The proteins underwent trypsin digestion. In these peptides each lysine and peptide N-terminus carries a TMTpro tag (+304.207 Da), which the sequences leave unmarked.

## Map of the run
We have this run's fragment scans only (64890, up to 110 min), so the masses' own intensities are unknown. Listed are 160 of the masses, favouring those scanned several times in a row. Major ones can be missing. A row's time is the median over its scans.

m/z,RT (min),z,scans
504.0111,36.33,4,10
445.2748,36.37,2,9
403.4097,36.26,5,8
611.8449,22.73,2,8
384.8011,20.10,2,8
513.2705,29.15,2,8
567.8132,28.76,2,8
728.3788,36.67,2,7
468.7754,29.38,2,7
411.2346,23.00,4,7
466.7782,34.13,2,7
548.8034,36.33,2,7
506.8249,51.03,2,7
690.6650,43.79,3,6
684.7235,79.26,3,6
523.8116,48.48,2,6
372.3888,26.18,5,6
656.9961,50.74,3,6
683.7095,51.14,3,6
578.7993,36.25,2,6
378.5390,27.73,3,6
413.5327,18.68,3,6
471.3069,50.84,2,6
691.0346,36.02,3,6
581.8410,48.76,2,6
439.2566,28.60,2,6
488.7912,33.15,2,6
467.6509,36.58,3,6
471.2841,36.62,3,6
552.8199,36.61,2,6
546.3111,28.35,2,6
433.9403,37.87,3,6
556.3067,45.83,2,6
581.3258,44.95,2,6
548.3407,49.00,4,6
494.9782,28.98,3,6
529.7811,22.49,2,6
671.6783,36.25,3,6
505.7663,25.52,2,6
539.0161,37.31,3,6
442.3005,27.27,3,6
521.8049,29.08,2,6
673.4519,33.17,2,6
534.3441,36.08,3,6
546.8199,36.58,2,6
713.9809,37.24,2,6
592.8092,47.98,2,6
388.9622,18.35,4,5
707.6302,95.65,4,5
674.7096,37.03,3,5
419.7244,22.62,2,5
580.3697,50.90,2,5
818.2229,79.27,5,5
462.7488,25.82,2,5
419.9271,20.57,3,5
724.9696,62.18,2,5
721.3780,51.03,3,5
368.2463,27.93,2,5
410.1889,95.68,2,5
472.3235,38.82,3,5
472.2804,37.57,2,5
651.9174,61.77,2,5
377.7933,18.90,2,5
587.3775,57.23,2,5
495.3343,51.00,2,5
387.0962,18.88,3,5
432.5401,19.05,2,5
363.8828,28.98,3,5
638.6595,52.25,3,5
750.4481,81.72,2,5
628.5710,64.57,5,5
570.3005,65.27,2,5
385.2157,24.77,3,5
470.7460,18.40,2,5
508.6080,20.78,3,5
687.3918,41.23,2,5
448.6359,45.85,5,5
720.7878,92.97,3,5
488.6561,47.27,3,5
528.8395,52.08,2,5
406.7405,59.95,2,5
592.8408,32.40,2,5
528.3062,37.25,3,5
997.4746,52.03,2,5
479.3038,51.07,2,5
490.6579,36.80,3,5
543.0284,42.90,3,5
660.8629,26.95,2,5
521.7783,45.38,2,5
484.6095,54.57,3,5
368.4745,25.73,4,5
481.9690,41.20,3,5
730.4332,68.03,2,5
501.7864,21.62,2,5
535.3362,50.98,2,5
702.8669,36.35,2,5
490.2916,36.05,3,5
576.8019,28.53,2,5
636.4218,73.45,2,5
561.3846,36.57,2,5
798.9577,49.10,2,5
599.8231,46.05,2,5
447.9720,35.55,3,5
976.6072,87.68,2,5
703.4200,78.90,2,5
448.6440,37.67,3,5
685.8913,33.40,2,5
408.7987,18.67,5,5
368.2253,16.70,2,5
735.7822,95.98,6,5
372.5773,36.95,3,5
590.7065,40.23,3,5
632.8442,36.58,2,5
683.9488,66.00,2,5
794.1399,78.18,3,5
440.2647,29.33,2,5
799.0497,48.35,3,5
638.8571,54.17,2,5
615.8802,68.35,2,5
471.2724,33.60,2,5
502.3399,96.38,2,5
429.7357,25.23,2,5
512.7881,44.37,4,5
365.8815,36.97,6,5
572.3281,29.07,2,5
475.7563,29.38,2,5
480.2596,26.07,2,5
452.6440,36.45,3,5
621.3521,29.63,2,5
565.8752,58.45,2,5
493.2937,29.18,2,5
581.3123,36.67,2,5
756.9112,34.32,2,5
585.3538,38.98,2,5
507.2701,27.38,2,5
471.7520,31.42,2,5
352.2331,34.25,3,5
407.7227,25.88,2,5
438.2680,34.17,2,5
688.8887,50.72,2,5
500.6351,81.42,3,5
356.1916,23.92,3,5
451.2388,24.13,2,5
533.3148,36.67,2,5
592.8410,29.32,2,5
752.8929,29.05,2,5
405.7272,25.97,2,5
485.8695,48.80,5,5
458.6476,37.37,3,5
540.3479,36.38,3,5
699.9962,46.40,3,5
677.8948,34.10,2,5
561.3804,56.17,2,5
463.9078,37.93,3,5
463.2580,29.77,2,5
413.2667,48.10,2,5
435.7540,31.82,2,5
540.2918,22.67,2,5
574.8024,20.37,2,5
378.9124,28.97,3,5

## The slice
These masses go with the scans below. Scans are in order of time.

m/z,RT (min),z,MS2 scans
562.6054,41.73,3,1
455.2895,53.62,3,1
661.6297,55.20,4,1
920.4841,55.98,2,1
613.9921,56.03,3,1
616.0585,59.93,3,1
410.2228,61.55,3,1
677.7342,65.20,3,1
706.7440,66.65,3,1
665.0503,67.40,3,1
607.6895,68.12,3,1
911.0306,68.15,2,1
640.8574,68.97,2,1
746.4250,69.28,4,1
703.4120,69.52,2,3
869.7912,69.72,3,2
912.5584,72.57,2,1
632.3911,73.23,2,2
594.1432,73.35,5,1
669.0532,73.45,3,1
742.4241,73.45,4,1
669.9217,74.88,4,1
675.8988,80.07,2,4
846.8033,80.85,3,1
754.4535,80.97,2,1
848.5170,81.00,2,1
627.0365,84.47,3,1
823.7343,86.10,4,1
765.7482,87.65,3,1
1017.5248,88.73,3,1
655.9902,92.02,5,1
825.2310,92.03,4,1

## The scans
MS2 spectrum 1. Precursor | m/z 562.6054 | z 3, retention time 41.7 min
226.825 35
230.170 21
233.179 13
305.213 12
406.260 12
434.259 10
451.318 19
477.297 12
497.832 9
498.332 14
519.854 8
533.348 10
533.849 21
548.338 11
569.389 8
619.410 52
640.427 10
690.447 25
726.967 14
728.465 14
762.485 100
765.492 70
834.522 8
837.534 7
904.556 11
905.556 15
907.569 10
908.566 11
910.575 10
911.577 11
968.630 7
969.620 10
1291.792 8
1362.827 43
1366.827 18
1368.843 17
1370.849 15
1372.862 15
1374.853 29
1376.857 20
Fragment ions: 434.259 (b1+ +E), 406.260 (a1+), 305.213 (intact tag)
Plausible peptides: {"EHFNEM[+15.9949]QAGFR": 0.60}

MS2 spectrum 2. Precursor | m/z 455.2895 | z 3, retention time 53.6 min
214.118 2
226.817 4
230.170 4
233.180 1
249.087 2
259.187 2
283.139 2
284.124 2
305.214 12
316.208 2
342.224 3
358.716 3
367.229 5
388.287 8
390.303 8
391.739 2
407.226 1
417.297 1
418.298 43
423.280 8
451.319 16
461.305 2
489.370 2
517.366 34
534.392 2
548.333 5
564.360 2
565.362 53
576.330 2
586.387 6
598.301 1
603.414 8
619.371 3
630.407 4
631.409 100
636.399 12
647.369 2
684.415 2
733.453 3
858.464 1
Fragment ions: 451.319 (y1+ +K), 565.362 (y2+ +N), 636.399 (y3+ +A), 733.453 (y4+ +P), 367.229 (y4++), 418.298 (b1+ +L), 517.366 (b2+ +V), 631.409 (b3+ +N), 548.333 (y2-NH3+), 619.371 (y3-NH3+), 358.716 (y4-NH3++), 390.303 (a1+), 489.370 (a2+), 603.414 (a3+), 214.118 (internal VN), 283.139 (internal NPA), 305.214 (intact tag)
Plausible peptides: {"LVNPANK": 0.99}

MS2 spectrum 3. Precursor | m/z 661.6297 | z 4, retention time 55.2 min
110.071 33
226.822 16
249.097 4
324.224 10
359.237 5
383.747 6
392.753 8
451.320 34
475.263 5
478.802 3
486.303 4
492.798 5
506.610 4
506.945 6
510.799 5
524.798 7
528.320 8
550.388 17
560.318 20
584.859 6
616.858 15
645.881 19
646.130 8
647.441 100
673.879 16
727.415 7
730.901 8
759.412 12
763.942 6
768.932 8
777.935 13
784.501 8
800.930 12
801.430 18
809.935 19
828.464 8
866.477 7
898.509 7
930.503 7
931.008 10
Fragment ions: 451.320 (y1+ +K), 550.388 (y2+ +V), 647.441 (y3+ +P), 324.224 (y3++), 784.501 (y4+ +H), 392.753 (y4++), 475.263 (b5++), 524.798 (b6++ +V), 560.318 (b7++ +A), 616.858 (b8++ +L), 673.879 (b9++ +N), 730.901 (b10++ +N), 759.412 (b11++ +G), 809.935 (b12++ +T), 866.477 (b13++ +L), 930.503 (b14++ +Q), 800.930 (b12-H2O++), 801.430 (b12-NH3++), 110.071 (imm(H)), 931.008 (b14++ 13C)
Plausible peptides: {"RNM[+15.9949]INVALNNGTLQHPVK": 0.99}

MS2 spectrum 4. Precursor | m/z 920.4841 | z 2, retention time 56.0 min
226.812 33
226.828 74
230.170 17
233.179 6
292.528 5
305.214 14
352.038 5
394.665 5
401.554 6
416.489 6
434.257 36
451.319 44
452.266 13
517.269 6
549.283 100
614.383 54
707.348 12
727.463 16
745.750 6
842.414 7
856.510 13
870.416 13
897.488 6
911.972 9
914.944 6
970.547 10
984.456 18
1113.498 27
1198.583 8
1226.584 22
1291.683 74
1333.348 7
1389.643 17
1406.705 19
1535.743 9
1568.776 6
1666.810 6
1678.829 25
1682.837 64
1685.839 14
Fragment ions: 451.319 (y1+ +K), 614.383 (y2+ +Y), 727.463 (y3+ +I), 856.510 (y4+ +E), 970.547 (y5+ +N), 1291.683 (y8+ +GTY), 1406.705 (y9+ +N[+0.9840]), 434.257 (b1+ +E), 549.283 (b2+ +N[+0.9840]), 707.348 (b4+ +GT), 870.416 (b5+ +Y), 984.456 (b6+ +N), 1113.498 (b7+ +E), 1226.584 (b8+ +I), 1389.643 (b9+ +Y), 842.414 (a5+), 1198.583 (a8+), 911.972 (prec-NH3++), 305.214 (intact tag)
Plausible peptides: {"EN[+0.9840]GTYNEIYK": 0.99}

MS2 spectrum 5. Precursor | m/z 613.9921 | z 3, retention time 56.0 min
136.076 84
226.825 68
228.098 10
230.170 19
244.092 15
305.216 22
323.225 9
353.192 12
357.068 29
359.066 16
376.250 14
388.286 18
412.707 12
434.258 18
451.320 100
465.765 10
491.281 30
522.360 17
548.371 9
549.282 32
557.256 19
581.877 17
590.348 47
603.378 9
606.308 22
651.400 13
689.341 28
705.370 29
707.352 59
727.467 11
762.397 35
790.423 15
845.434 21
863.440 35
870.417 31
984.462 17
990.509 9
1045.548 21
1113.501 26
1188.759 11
The same neutral mass as scan 4, in a different charge state and at about the same time. Shared peaks include that scan's b1+, b2+, b4+, b5+, b6+, b7+, y1+ and y3+.
Fragment ions: 451.320 (y1+ +K), 727.467 (y3+ +IY), 434.258 (b1+ +E), 549.282 (b2+ +N[+0.9840]), 606.308 (b3+ +G), 707.352 (b4+ +T), 870.417 (b5+ +Y), 984.462 (b6+ +N), 1113.501 (b7+ +E), 689.341 (b4-H2O+), 244.092 (internal NE), 136.076 (imm(Y)), 305.216 (intact tag)
Plausible peptides: {"EN[+0.9840]GTYNEIYK": 0.99}

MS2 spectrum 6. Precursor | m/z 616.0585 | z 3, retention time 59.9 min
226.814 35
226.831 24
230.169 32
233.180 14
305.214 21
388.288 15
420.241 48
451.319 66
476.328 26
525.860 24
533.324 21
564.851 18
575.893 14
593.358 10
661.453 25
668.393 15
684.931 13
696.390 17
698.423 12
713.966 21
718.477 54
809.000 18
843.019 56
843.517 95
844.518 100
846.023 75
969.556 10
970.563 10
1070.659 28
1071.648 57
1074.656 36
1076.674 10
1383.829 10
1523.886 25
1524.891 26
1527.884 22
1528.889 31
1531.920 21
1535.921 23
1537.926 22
Fragment ions: 451.319 (y1+ +K), 661.453 (y3+ +PI), 718.477 (y4+ +G), 575.893 (y5++ +K), 713.966 (y7++ +LY), 420.241 (b1+ +D), 533.324 (b2+ +L), 696.390 (b3+ +Y), 564.851 (b4++ +K), 593.358 (b5++ +G), 698.423 (b7++ +PI), 668.393 (a3+), 305.214 (intact tag)
Plausible peptides: {"DLYKGPIK": 0.99}

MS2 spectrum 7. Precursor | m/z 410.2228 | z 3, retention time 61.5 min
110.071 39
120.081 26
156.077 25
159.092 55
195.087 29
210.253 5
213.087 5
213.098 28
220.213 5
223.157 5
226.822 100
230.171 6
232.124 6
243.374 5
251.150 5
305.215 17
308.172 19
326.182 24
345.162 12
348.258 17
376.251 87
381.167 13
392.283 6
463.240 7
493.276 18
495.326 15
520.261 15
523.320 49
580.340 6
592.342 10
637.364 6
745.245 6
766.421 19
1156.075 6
Fragment ions: 156.077 (y1+ +H), 213.098 (y2+ +G), 326.182 (y3+ +I), 463.240 (y4+ +H), 232.124 (y4++), 520.261 (y5+ +G), 376.251 (b1+ +A), 523.320 (b2+ +F), 766.421 (b4+ +WG), 195.087 (y2-H2O+), 308.172 (y3-H2O+), 348.258 (a1+), 495.326 (a2+), 223.157 (internal HI-CO), 251.150 (internal HI), 381.167 (internal WGH), 110.071 (imm(H)), 120.081 (imm(F)), 159.092 (imm(W)), 305.215 (intact tag)
Plausible peptides: {"AFWGHIGH": 0.99}

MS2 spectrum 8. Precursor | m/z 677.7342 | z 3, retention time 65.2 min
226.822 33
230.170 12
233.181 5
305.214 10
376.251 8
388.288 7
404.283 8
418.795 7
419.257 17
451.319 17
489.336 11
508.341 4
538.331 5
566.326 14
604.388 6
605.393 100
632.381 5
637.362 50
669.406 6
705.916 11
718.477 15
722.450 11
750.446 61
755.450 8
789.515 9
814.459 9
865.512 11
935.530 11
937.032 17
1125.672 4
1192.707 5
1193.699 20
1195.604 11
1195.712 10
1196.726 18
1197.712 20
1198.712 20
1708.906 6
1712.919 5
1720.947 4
Fragment ions: 1195.604 (y11+), 814.459 (y12++ +K), 404.283 (b1+ +V), 418.795 (b2++ +K), 632.381 (b7++), 705.916 (b8++ +F), 755.450 (b9++ +V), 305.214 (intact tag)
Plausible peptides: {"VKPEGSGFVIAYR": 0.90}
Likely co-fragmented peptide: NFALPGK (2+, m/z 677.92): 451.319 (y1+), 508.341 (y2+), 566.326 (b2+), 605.393 (y3+), 637.362 (b3+), 718.477 (y4+), 750.446 (b4+), 789.515 (y5+)

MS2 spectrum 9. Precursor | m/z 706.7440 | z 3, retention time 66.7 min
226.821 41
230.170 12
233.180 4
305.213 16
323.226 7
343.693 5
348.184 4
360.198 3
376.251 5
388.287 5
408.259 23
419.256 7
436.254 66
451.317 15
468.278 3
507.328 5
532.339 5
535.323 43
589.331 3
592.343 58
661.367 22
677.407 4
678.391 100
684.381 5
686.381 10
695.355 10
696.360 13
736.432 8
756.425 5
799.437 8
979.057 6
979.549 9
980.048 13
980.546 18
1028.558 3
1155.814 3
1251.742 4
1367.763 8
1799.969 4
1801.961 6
Fragment ions: 360.198 (y3+ +ANR), 592.343 (y7++), 1367.763 (y9+ +PS), 684.381 (y9++), 468.278 (b1+ +Y), 305.213 (intact tag)
Plausible peptides: {"YLGLPSEKVYANR": 0.90}

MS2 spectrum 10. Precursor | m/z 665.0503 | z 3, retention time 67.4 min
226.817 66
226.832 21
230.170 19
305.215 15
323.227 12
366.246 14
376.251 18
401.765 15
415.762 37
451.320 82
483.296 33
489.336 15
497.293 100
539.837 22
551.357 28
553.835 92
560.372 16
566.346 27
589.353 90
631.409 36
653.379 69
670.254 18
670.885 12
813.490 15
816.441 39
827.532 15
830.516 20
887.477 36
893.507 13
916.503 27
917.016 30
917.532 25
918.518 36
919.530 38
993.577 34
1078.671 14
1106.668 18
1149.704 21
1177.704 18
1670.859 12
Fragment ions: 451.320 (y1+ +K), 566.346 (y2+ +D), 653.379 (y3+ +S), 816.441 (y4+ +Y), 887.477 (y5+ +A), 830.516 (b5+), 415.762 (b5++), 993.577 (b6+ +Y), 497.293 (b6++), 1106.668 (b7+ +L), 553.835 (b7++), 1177.704 (b8+ +A), 589.353 (b8++), 670.885 (b9++ +Y), 813.490 (b5-NH3+), 1078.671 (a7+), 1149.704 (a8+), 305.215 (intact tag)
Plausible peptides: {"RNALAYLAYSDK": 0.99}

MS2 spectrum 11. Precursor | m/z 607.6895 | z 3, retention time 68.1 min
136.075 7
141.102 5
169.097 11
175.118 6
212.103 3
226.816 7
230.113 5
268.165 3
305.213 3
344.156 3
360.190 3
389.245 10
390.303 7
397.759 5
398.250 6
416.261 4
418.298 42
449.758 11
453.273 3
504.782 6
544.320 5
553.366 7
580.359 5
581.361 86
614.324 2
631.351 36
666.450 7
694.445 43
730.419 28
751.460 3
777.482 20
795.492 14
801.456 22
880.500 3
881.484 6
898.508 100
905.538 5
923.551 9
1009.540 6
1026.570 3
Fragment ions: 175.118 (y1+ +R), 416.261 (y3+ +QI), 544.320 (y4+ +Q), 631.351 (y5+ +S), 730.419 (y6+ +V), 801.456 (y7+ +A), 898.508 (y8+ +P), 449.758 (y8++), 1026.570 (y9+ +Q), 418.298 (b1+ +L), 581.361 (b2+ +Y), 694.445 (b3+ +L), 795.492 (b4+ +T), 923.551 (b5+ +Q), 398.250 (y3-H2O+), 614.324 (y5-NH3+), 880.500 (y8-H2O+), 881.484 (y8-NH3+), 1009.540 (y9-NH3+), 504.782 (y9-H2O++), 777.482 (b4-H2O+), 905.538 (b5-H2O+), 390.303 (a1+), 553.366 (a2+), 666.450 (a3+), 141.102 (internal PA-CO), 169.097 (internal PA), 212.103 (internal TQ-H2O), 230.113 (internal TQ), 268.165 (internal PAV), 344.156 (internal SQQ), 136.075 (imm(Y)), 305.213 (intact tag)
Plausible peptides: {"LYLTQPAVSQQIR": 0.99}

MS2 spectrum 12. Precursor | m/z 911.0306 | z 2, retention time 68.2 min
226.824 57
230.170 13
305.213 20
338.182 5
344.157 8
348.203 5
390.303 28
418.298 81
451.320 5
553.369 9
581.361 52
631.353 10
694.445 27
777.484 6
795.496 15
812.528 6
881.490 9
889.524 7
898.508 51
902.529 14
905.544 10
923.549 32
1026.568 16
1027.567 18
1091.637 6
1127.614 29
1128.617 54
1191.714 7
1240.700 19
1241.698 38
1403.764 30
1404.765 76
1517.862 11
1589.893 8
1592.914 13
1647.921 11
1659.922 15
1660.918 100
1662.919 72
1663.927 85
The same neutral mass as scan 11, at another charge and at about the same time. Recurring here: scan 11's b1+, b2+, b3+, b4+, b5+, y5+, y8+ and y9+.
Fragment ions: 631.353 (y5+), 898.508 (y8+ +PAV), 1026.568 (y9+ +Q), 1127.614 (y10+ +T), 1240.700 (y11+ +L), 1403.764 (y12+ +Y), 418.298 (b1+ +L), 581.361 (b2+ +Y), 694.445 (b3+ +L), 795.496 (b4+ +T), 923.549 (b5+ +Q), 1091.637 (b7+ +PA), 881.490 (y8-NH3+), 777.484 (b4-H2O+), 905.544 (b5-H2O+), 390.303 (a1+), 553.369 (a2+), 344.157 (internal SQQ), 305.213 (intact tag), 1027.567 (y9+ 13C)
Plausible peptides: {"LYLTQPAVSQQIR": 0.99}

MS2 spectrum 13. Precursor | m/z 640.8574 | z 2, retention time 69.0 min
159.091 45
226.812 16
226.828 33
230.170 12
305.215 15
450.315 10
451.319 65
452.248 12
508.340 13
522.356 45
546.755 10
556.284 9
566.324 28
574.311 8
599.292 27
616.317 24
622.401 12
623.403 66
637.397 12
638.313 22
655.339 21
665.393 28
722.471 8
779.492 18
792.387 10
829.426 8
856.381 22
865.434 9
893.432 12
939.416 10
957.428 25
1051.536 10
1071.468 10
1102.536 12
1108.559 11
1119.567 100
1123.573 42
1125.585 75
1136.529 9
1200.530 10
Fragment ions: 616.317 (y5+), 829.426 (y7+ +NV), 566.324 (b2+ +FN), 665.393 (b3+ +V), 599.292 (y5-NH3+), 637.397 (a3+), 159.091 (imm(W)), 305.215 (intact tag)
Plausible peptides: {"FNVPGTWR": 0.90}

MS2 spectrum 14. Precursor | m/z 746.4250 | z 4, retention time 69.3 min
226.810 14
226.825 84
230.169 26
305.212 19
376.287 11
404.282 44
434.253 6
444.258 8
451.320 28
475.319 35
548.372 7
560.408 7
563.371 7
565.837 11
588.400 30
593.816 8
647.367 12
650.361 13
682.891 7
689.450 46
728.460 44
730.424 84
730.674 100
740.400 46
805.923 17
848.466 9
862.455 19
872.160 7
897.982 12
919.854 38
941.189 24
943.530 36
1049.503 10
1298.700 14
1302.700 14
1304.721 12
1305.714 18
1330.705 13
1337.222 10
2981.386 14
Fragment ions: 451.320 (y1+ +K), 434.253 (b1+ +E), 565.837 (b4++ +TYK), 647.367 (b5++ +Y), 682.891 (b6++ +A), 740.400 (b7++ +D), 805.923 (b8++ +M), 862.455 (b9++ +L), 897.982 (b10++ +A), 730.424 (prec-CH4SO++++), 305.212 (intact tag), 730.674 (prec-CH4SO++++ 13C)
Plausible peptides: {"ETYKYADMLAM[+15.9949]SAKK": 0.99}

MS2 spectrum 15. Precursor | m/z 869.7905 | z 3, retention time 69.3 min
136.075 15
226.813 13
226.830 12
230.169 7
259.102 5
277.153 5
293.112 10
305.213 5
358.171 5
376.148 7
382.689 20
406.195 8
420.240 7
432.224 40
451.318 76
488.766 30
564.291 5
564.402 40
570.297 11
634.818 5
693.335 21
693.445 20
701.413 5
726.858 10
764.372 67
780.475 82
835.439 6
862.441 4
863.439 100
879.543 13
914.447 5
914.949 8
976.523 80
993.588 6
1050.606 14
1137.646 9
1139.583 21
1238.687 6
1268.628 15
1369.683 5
Fragment ions: 451.318 (y1+ +K), 564.402 (y2+ +I), 693.445 (y3+ +E), 780.475 (y4+ +S), 879.543 (y5+ +V), 993.588 (y6+ +N), 1050.606 (y7+ +G), 1137.646 (y8+ +S), 1238.687 (y9+ +T), 420.240 (b1+ +D), 564.291 (b3+ +GS), 693.335 (b4+ +E), 764.372 (b5+ +A), 863.439 (b6+ +V), 976.523 (b7+ +L), 1139.583 (b8+ +Y), 1268.628 (b9+ +E), 1369.683 (b10+ +T), 835.439 (a6+), 259.102 (internal SGN), 277.153 (internal LY), 293.112 (internal YE), 358.171 (internal SGNV), 406.195 (internal LYE), 136.075 (imm(Y)), 305.213 (intact tag)
Plausible peptides: {"DGSEAVLYETTSGNVSEIK": 0.99}

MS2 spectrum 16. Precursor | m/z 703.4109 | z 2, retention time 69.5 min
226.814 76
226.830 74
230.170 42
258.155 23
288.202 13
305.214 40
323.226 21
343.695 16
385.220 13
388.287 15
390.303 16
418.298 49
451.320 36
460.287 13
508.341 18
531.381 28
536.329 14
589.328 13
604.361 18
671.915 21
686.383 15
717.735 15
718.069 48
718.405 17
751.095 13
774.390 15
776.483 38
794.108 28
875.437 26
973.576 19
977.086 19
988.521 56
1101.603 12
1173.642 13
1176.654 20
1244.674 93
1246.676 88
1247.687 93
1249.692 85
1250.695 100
Fragment ions: 288.202 (y2+ +LR), 774.390 (y7+), 875.437 (y8+ +T), 988.521 (y9+ +I), 418.298 (b1+ +L), 531.381 (b2+ +I), 776.483 (b5+ +TSG), 385.220 (y3-NH3+), 390.303 (a1+), 305.214 (intact tag)
Plausible peptides: {"LITSGPMNLR": 0.99}

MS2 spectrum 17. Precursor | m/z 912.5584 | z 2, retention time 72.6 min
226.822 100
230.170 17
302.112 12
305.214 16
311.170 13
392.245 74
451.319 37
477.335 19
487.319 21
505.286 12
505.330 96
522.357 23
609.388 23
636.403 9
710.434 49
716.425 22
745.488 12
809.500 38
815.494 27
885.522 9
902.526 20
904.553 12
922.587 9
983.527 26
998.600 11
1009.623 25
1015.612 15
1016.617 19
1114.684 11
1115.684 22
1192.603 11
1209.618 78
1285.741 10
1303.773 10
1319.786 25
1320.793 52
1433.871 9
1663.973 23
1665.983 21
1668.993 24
Fragment ions: 451.319 (y1+ +K), 522.357 (y2+ +A), 609.388 (y3+ +S), 710.434 (y4+ +T), 809.500 (y5+ +V), 922.587 (y6+ +I), 1009.623 (y7+ +S), 1319.786 (y10+ +PNV), 392.245 (b1+ +S), 505.330 (b2+ +L), 716.425 (b4+ +PN), 815.494 (b5+ +V), 902.526 (b6+ +S), 1015.612 (b7+ +I), 1114.684 (b8+ +V), 487.319 (b2-H2O+), 1285.741 (b10-NH3+), 477.335 (a2+), 311.170 (internal PNV), 305.214 (intact tag), 1016.617 (b7+ 13C)
Plausible peptides: {"SLPNVSIVTSAK": 0.99}

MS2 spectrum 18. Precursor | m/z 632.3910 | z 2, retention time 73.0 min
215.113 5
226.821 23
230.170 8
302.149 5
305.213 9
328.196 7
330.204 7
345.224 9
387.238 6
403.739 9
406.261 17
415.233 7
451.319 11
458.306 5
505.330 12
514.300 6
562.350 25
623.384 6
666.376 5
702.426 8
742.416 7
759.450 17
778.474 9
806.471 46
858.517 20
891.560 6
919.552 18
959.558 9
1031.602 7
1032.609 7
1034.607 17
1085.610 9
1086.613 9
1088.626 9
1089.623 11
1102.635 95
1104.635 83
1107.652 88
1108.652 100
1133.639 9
Fragment ions: 345.224 (y3+ +IGR), 458.306 (y4+ +I), 702.426 (y6+ +PF), 759.450 (y7+ +G), 858.517 (y8+ +V), 406.261 (b1+ +T), 505.330 (b2+ +V), 562.350 (b3+ +G), 806.471 (b5+ +PF), 919.552 (b6+ +I), 215.113 (y2-NH3+), 328.196 (y3-NH3+), 742.416 (y7-NH3+), 778.474 (a5+), 891.560 (a6+), 623.384 (prec-H2O++), 302.149 (internal GPF), 415.233 (internal GPFI), 305.213 (intact tag)
Plausible peptides: {"TVGPFIIGR": 0.90, "TVGPFILGR": 0.05}
Leucine and isoleucine cannot be told apart here.

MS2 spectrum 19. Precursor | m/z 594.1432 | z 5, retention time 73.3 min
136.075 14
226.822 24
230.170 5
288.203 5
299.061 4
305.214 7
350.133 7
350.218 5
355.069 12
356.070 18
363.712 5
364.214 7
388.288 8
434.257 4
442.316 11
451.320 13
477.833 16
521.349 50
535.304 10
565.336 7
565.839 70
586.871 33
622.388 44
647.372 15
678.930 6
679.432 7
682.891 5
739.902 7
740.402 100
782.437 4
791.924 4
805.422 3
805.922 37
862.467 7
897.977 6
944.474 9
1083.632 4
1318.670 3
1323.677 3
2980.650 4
Compared with scan 14, the neutral mass is about 15.99 Da lighter. Recurring here: that scan's b4++, b5++, b6++, b7++, b8++, b9++, b10++ and y1+.
Fragment ions: 451.320 (y1+ +K), 442.316 (y2++ +K), 477.833 (y3++ +A), 521.349 (y4++ +S), 586.871 (y5++ +M), 622.388 (y6++ +A), 678.930 (y7++ +L), 434.257 (b1+ +E), 535.304 (b2+ +T), 565.839 (b4++ +YK), 647.372 (b5++ +Y), 682.891 (b6++ +A), 740.402 (b7++ +D), 805.922 (b8++ +M), 862.467 (b9++ +L), 897.977 (b10++ +A), 350.133 (internal YAD), 782.437 (internal KYAD), 136.075 (imm(Y)), 305.214 (intact tag), 679.432 (y7++ 13C)
Plausible peptides: {"ETYKYADMLAMSAKK": 0.99}

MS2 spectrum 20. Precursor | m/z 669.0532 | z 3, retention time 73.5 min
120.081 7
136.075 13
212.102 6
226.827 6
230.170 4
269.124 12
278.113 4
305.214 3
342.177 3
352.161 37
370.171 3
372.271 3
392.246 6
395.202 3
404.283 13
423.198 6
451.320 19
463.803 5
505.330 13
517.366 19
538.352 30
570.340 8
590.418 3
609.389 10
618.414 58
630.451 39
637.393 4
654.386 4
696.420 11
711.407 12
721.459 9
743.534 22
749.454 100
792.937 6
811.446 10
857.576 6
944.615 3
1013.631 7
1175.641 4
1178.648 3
Fragment ions: 451.320 (y1+ +K), 538.352 (y2+ +S), 609.389 (y3+ +A), 696.420 (y4+ +S), 811.446 (y5+ +D), 404.283 (b1+ +V), 517.366 (b2+ +I), 630.451 (b3+ +L), 743.534 (b4+ +L), 857.576 (b5+ +N), 944.615 (b6+ +S), 1013.631 (b7-H2O+), 136.075 (imm(Y)), 305.214 (intact tag)
Plausible peptides: {"VILLNSSYDSASK": 0.99}

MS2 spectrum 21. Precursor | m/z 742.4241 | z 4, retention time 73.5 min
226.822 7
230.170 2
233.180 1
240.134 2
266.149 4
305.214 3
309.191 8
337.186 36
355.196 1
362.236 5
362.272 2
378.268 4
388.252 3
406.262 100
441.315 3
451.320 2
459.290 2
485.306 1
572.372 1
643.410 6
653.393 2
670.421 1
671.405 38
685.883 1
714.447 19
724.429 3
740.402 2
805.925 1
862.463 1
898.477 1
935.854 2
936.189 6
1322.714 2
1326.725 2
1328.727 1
The same neutral mass as scan 19, in a different charge state and at about the same time. Recurring here: that scan's b7++, b8++, b9++ and y1+.
Fragment ions: 451.320 (y1+ +K), 740.402 (b7++), 805.925 (b8++ +M), 862.463 (b9++ +L), 670.421 (y7-NH3++), 406.262 (a1+), 305.214 (intact tag)
Plausible peptides: {"ETYKYADMLAMSAKK": 0.90}

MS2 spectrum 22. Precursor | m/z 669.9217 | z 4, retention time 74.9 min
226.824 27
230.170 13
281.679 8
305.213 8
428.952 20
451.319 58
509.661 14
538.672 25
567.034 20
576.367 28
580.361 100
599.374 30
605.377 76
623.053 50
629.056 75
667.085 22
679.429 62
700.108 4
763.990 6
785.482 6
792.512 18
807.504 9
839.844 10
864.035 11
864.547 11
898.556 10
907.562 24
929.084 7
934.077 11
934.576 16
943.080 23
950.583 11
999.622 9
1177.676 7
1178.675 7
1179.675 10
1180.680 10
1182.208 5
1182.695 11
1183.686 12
Fragment ions: 451.319 (y1+ +K), 580.361 (y2+ +E), 679.429 (y3+ +V), 792.512 (y4+ +L), 950.583 (y6+ +SA), 428.952 (b3+++ +KKD), 763.990 (b5++ +IE), 509.661 (b5+++), 807.504 (b6++ +S), 538.672 (b6+++), 576.367 (b7+++ +L), 907.562 (b8++ +S), 605.377 (b8+++), 943.080 (b9++ +A), 629.056 (b9+++), 999.622 (b10++ +L), 281.679 (y2-H2O++), 898.556 (b8-H2O++), 934.077 (b9-H2O++), 934.576 (b9-NH3++), 305.213 (intact tag)
Plausible peptides: {"KKDIESLSALVEK": 0.99}

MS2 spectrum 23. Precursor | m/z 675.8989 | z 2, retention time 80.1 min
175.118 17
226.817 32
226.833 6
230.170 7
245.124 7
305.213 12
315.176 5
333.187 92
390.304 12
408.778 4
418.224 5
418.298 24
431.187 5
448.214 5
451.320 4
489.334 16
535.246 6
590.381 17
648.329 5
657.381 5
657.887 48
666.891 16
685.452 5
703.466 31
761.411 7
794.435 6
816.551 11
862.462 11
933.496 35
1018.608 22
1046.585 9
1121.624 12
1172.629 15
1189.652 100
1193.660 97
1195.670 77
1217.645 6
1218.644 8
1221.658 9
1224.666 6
Fragment ions: 175.118 (y1+ +R), 333.187 (y3+ +AS), 448.214 (y4+ +D), 535.246 (y5+ +S), 648.329 (y6+ +L), 761.411 (y7+ +L), 862.462 (y8+ +T), 933.496 (y9+ +A), 418.298 (b1+ +L), 489.334 (b2+ +A), 590.381 (b3+ +T), 703.466 (b4+ +L), 816.551 (b5+ +L), 1018.608 (b7+ +SD), 245.124 (y2-NH3+), 315.176 (y3-H2O+), 431.187 (y4-NH3+), 685.452 (b4-H2O+), 390.304 (a1+), 666.891 (prec-H2O++), 305.213 (intact tag)
Plausible peptides: {"LATLLSDASR": 0.99}

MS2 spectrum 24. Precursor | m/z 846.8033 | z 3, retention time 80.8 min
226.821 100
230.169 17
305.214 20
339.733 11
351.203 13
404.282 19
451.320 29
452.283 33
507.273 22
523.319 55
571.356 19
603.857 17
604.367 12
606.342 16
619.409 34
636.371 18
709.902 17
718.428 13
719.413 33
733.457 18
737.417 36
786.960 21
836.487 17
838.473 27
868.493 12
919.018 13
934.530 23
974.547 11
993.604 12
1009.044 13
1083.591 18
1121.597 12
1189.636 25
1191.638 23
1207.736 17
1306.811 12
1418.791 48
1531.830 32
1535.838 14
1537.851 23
Fragment ions: 339.733 (y3++ +KAR), 993.604 (y6+ +SLD), 603.857 (y8++ +NV), 1418.791 (y10+ +PD), 709.902 (y10++), 452.283 (b1+ +F), 523.319 (b2+ +A), 733.457 (b4+ +PL), 934.530 (b6+ +NS), 305.214 (intact tag)
Plausible peptides: {"FAPLNSWPDNVSLDKAR": 0.99}
Likely co-fragmented peptide: VMTTVNGNVTDITYHEVFGKPVSIR (4+, m/z 847.22): 571.356 (y5+), 636.371 (b3+), 737.417 (b4+), 836.487 (b5+), 1121.597 (b8+), 1306.811 (y9+)

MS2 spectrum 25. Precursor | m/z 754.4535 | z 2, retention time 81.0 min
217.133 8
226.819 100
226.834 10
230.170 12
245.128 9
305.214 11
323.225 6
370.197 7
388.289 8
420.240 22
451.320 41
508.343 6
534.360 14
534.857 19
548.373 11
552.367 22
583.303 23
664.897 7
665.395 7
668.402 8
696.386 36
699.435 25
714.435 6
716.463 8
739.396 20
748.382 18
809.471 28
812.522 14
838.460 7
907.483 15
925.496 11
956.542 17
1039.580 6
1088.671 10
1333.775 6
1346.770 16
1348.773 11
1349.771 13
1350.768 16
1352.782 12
Fragment ions: 451.320 (y1+ +K), 552.367 (y2+ +T), 699.435 (y3+ +F), 812.522 (y4+ +L), 1088.671 (y6+ +YL), 420.240 (b1+ +D), 583.303 (b2+ +Y), 696.386 (b3+ +L), 809.471 (b4+ +L), 956.542 (b5+ +F), 534.360 (y2-H2O+), 1039.580 (b6-H2O+), 305.214 (intact tag)
Plausible peptides: {"DYLLFTK": 0.99}

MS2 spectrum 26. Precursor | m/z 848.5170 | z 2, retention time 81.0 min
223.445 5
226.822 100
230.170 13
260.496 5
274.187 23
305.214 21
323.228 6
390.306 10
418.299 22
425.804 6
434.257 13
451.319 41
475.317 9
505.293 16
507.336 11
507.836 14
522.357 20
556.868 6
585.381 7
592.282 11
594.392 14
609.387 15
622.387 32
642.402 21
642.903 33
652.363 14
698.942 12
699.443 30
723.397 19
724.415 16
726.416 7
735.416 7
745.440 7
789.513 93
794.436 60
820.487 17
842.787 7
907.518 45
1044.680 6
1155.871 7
Fragment ions: 451.319 (y1+ +K), 522.357 (y2+ +A), 789.513 (y5+ +PGL), 1044.680 (y8+ +AAI), 434.257 (b1+ +E), 505.293 (b2+ +A), 652.363 (b3+ +F), 723.397 (b4+ +A), 794.436 (b5+ +A), 907.518 (b6+ +I), 305.214 (intact tag)
Plausible peptides: {"EAFAAIPGLAK": 0.99}

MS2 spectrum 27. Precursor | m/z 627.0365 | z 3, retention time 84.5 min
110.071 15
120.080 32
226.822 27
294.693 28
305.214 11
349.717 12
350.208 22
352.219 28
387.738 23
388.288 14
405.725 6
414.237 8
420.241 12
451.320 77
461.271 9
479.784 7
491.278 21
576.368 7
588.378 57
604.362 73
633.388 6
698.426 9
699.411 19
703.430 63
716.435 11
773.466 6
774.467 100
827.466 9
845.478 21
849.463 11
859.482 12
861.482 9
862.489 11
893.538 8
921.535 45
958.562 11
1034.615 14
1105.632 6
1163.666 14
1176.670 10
Fragment ions: 451.320 (y1+ +K), 588.378 (y2+ +H), 294.693 (y2++), 716.435 (y3+ +Q), 845.478 (y4+ +E), 958.562 (y5+ +L), 479.784 (y5++), 1105.632 (y6+ +F), 1176.670 (y7+ +A), 420.241 (b1+ +D), 491.278 (b2+ +A), 604.362 (b3+ +L), 703.430 (b4+ +V), 774.467 (b5+ +A), 921.535 (b6+ +F), 1034.615 (b7+ +L), 1163.666 (b8+ +E), 698.426 (y3-H2O+), 699.411 (y3-NH3+), 350.208 (y3-NH3++), 827.466 (y4-H2O+), 414.237 (y4-H2O++), 576.368 (a3+), 893.538 (a6+), 110.071 (imm(H)), 120.080 (imm(F)), 305.214 (intact tag)
Plausible peptides: {"DALVAFLEQHK": 0.99}

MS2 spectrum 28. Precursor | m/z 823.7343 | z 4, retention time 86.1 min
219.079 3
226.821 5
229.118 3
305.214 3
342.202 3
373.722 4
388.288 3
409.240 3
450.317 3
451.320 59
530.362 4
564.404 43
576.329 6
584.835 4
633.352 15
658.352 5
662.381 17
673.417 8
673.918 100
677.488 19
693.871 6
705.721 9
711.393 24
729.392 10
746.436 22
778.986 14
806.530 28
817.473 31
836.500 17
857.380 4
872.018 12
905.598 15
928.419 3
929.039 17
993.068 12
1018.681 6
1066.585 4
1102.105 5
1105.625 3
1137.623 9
Fragment ions: 451.320 (y1+ +K), 564.404 (y2+ +L), 677.488 (y3+ +L), 806.530 (y4+ +E), 905.598 (y5+ +V), 1018.681 (y6+ +L), 576.329 (b3+ +AAE), 633.352 (b4+ +G), 746.436 (b5+ +I), 817.473 (b6+ +A), 673.918 (b8++ +PK), 778.986 (b10++ +PL), 836.500 (b11++ +D), 872.018 (b12++ +A), 929.039 (b13++ +N), 993.068 (b14++ +Q), 1066.585 (b15++ +M[+15.9949]), 1102.105 (b16++ +A), 1137.623 (b17++ +A), 219.079 (internal M[+15.9949]A), 229.118 (internal LD), 342.202 (internal LVE), 530.362 (internal PK), 305.214 (intact tag)
Plausible peptides: {"AAEGIAPKPLDANQM[+15.9949]AALVELLK": 0.99}

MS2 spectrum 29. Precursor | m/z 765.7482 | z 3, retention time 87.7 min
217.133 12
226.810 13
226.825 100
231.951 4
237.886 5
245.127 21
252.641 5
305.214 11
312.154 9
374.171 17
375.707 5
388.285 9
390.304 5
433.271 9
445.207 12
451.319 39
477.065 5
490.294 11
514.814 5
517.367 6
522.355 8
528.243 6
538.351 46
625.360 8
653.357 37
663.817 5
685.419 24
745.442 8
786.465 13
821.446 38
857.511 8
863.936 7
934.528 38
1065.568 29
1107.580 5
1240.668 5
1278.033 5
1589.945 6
Fragment ions: 451.319 (y1+ +K), 538.351 (y2+ +S), 685.419 (y3+ +F), 786.465 (y4+ +T), 857.511 (y5+ +A), 433.271 (b1+ +Q), 490.294 (b2+ +G), 653.357 (b3+ +Y), 821.446 (b5+ +PA), 934.528 (b6+ +L), 1065.568 (b7+ +M), 625.360 (a3+), 217.133 (internal PF-CO), 245.127 (internal PF), 374.171 (internal PFE), 445.207 (internal PFEA), 305.214 (intact tag)
Plausible peptides: {"QGYPALMPFEATFSK": 0.99}

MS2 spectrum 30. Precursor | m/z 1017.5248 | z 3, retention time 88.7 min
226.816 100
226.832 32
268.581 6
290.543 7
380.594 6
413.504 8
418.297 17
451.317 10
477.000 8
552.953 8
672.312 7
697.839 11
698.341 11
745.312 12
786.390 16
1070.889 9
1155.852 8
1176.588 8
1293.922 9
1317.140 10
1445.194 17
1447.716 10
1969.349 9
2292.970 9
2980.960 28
Fragment ions: nothing assigned
Plausible peptides: none found

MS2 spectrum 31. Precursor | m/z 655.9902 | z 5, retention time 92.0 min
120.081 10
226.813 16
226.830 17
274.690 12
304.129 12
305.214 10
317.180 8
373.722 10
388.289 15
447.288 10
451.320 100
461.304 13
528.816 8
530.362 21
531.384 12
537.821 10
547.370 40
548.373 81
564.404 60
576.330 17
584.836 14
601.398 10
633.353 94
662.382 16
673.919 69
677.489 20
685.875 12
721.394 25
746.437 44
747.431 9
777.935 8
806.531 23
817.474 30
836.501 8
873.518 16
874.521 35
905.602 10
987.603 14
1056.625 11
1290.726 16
Against scan 28, the neutral mass is about 15.99 Da lighter. Recurring here: that scan's b6+, b8++, b11++, y1+, y2+, y3+, y4+ and y5+.
Fragment ions: 451.320 (y1+ +K), 564.404 (y2+ +L), 677.489 (y3+ +L), 806.531 (y4+ +E), 905.602 (y5+ +V), 447.288 (b2+ +AA), 576.330 (b3+ +E), 633.353 (b4+ +G), 746.437 (b5+ +I), 817.474 (b6+ +A), 673.919 (b8++ +PK), 836.501 (b11++ +PLD), 530.362 (internal PK), 601.398 (internal APK), 305.214 (intact tag)
Plausible peptides: {"AAEGIAPKPLDANQMAALVELLK": 0.99}

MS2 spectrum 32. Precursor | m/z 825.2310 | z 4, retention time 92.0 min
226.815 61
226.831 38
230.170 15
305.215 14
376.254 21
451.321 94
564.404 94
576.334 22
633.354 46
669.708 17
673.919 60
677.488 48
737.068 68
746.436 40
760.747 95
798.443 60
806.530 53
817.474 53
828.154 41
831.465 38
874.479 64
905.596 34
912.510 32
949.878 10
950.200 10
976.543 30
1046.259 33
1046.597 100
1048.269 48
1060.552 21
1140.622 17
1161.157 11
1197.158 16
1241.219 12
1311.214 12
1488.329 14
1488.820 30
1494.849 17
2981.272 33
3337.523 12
Relative to scan 31, the neutral mass is about 21.98 Da heavier. Recurring here: that scan's b5+, b6+, b8++, y1+, y2+, y3+, y4+ and y5+.
Fragment ions: 451.321 (y1+ +K), 564.404 (y2+ +L), 677.488 (y3+ +L), 806.530 (y4+ +E), 905.596 (y5+ +V), 976.543 (y15++), 1241.219 (y17++ +PK), 376.254 (b1+ +A), 576.334 (b3+ +AE), 633.354 (b4+ +G), 746.436 (b5+ +I), 817.474 (b6+ +A), 673.919 (b8++ +PK), 1140.622 (b17++), 1197.158 (b18++ +L), 1311.214 (b20++ +VE), 305.215 (intact tag)
Plausible peptides: {"AAEGIAPKPLDANQMAALVELLK and a sodium ion in place of a proton (+21.982 Da), position not fixed by the fragments": 0.90}

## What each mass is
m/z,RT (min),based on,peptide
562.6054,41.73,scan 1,EHFNEM[+15.9949]QAGFR (uncertain)
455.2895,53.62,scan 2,LVNPANK
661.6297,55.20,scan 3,RNM[+15.9949]INVALNNGTLQHPVK
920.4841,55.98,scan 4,EN[+0.9840]GTYNEIYK
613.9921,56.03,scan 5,EN[+0.9840]GTYNEIYK
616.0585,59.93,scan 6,DLYKGPIK
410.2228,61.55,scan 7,AFWGHIGH
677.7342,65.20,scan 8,VKPEGSGFVIAYR
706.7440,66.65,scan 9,YLGLPSEKVYANR
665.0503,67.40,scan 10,RNALAYLAYSDK
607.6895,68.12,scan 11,LYLTQPAVSQQIR
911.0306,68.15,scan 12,LYLTQPAVSQQIR
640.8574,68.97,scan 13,FNVPGTWR
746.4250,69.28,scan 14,ETYKYADMLAM[+15.9949]SAKK
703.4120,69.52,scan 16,LITSGPMNLR
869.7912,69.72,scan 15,DGSEAVLYETTSGNVSEIK
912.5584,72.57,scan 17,SLPNVSIVTSAK
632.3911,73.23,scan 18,TVGPFIIGR
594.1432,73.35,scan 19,ETYKYADMLAMSAKK
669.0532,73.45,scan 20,VILLNSSYDSASK
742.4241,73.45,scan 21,ETYKYADMLAMSAKK
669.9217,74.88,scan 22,KKDIESLSALVEK
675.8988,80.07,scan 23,LATLLSDASR
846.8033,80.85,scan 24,FAPLNSWPDNVSLDKAR
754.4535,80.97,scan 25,DYLLFTK
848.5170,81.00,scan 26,EAFAAIPGLAK
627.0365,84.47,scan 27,DALVAFLEQHK
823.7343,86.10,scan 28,AAEGIAPKPLDANQM[+15.9949]AALVELLK
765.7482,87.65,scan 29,QGYPALMPFEATFSK
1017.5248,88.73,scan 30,unknown
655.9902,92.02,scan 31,AAEGIAPKPLDANQMAALVELLK
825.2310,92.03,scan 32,"AAEGIAPKPLDANQMAALVELLK plus a sodium ion in place of a proton (+21.982 Da), site not determined"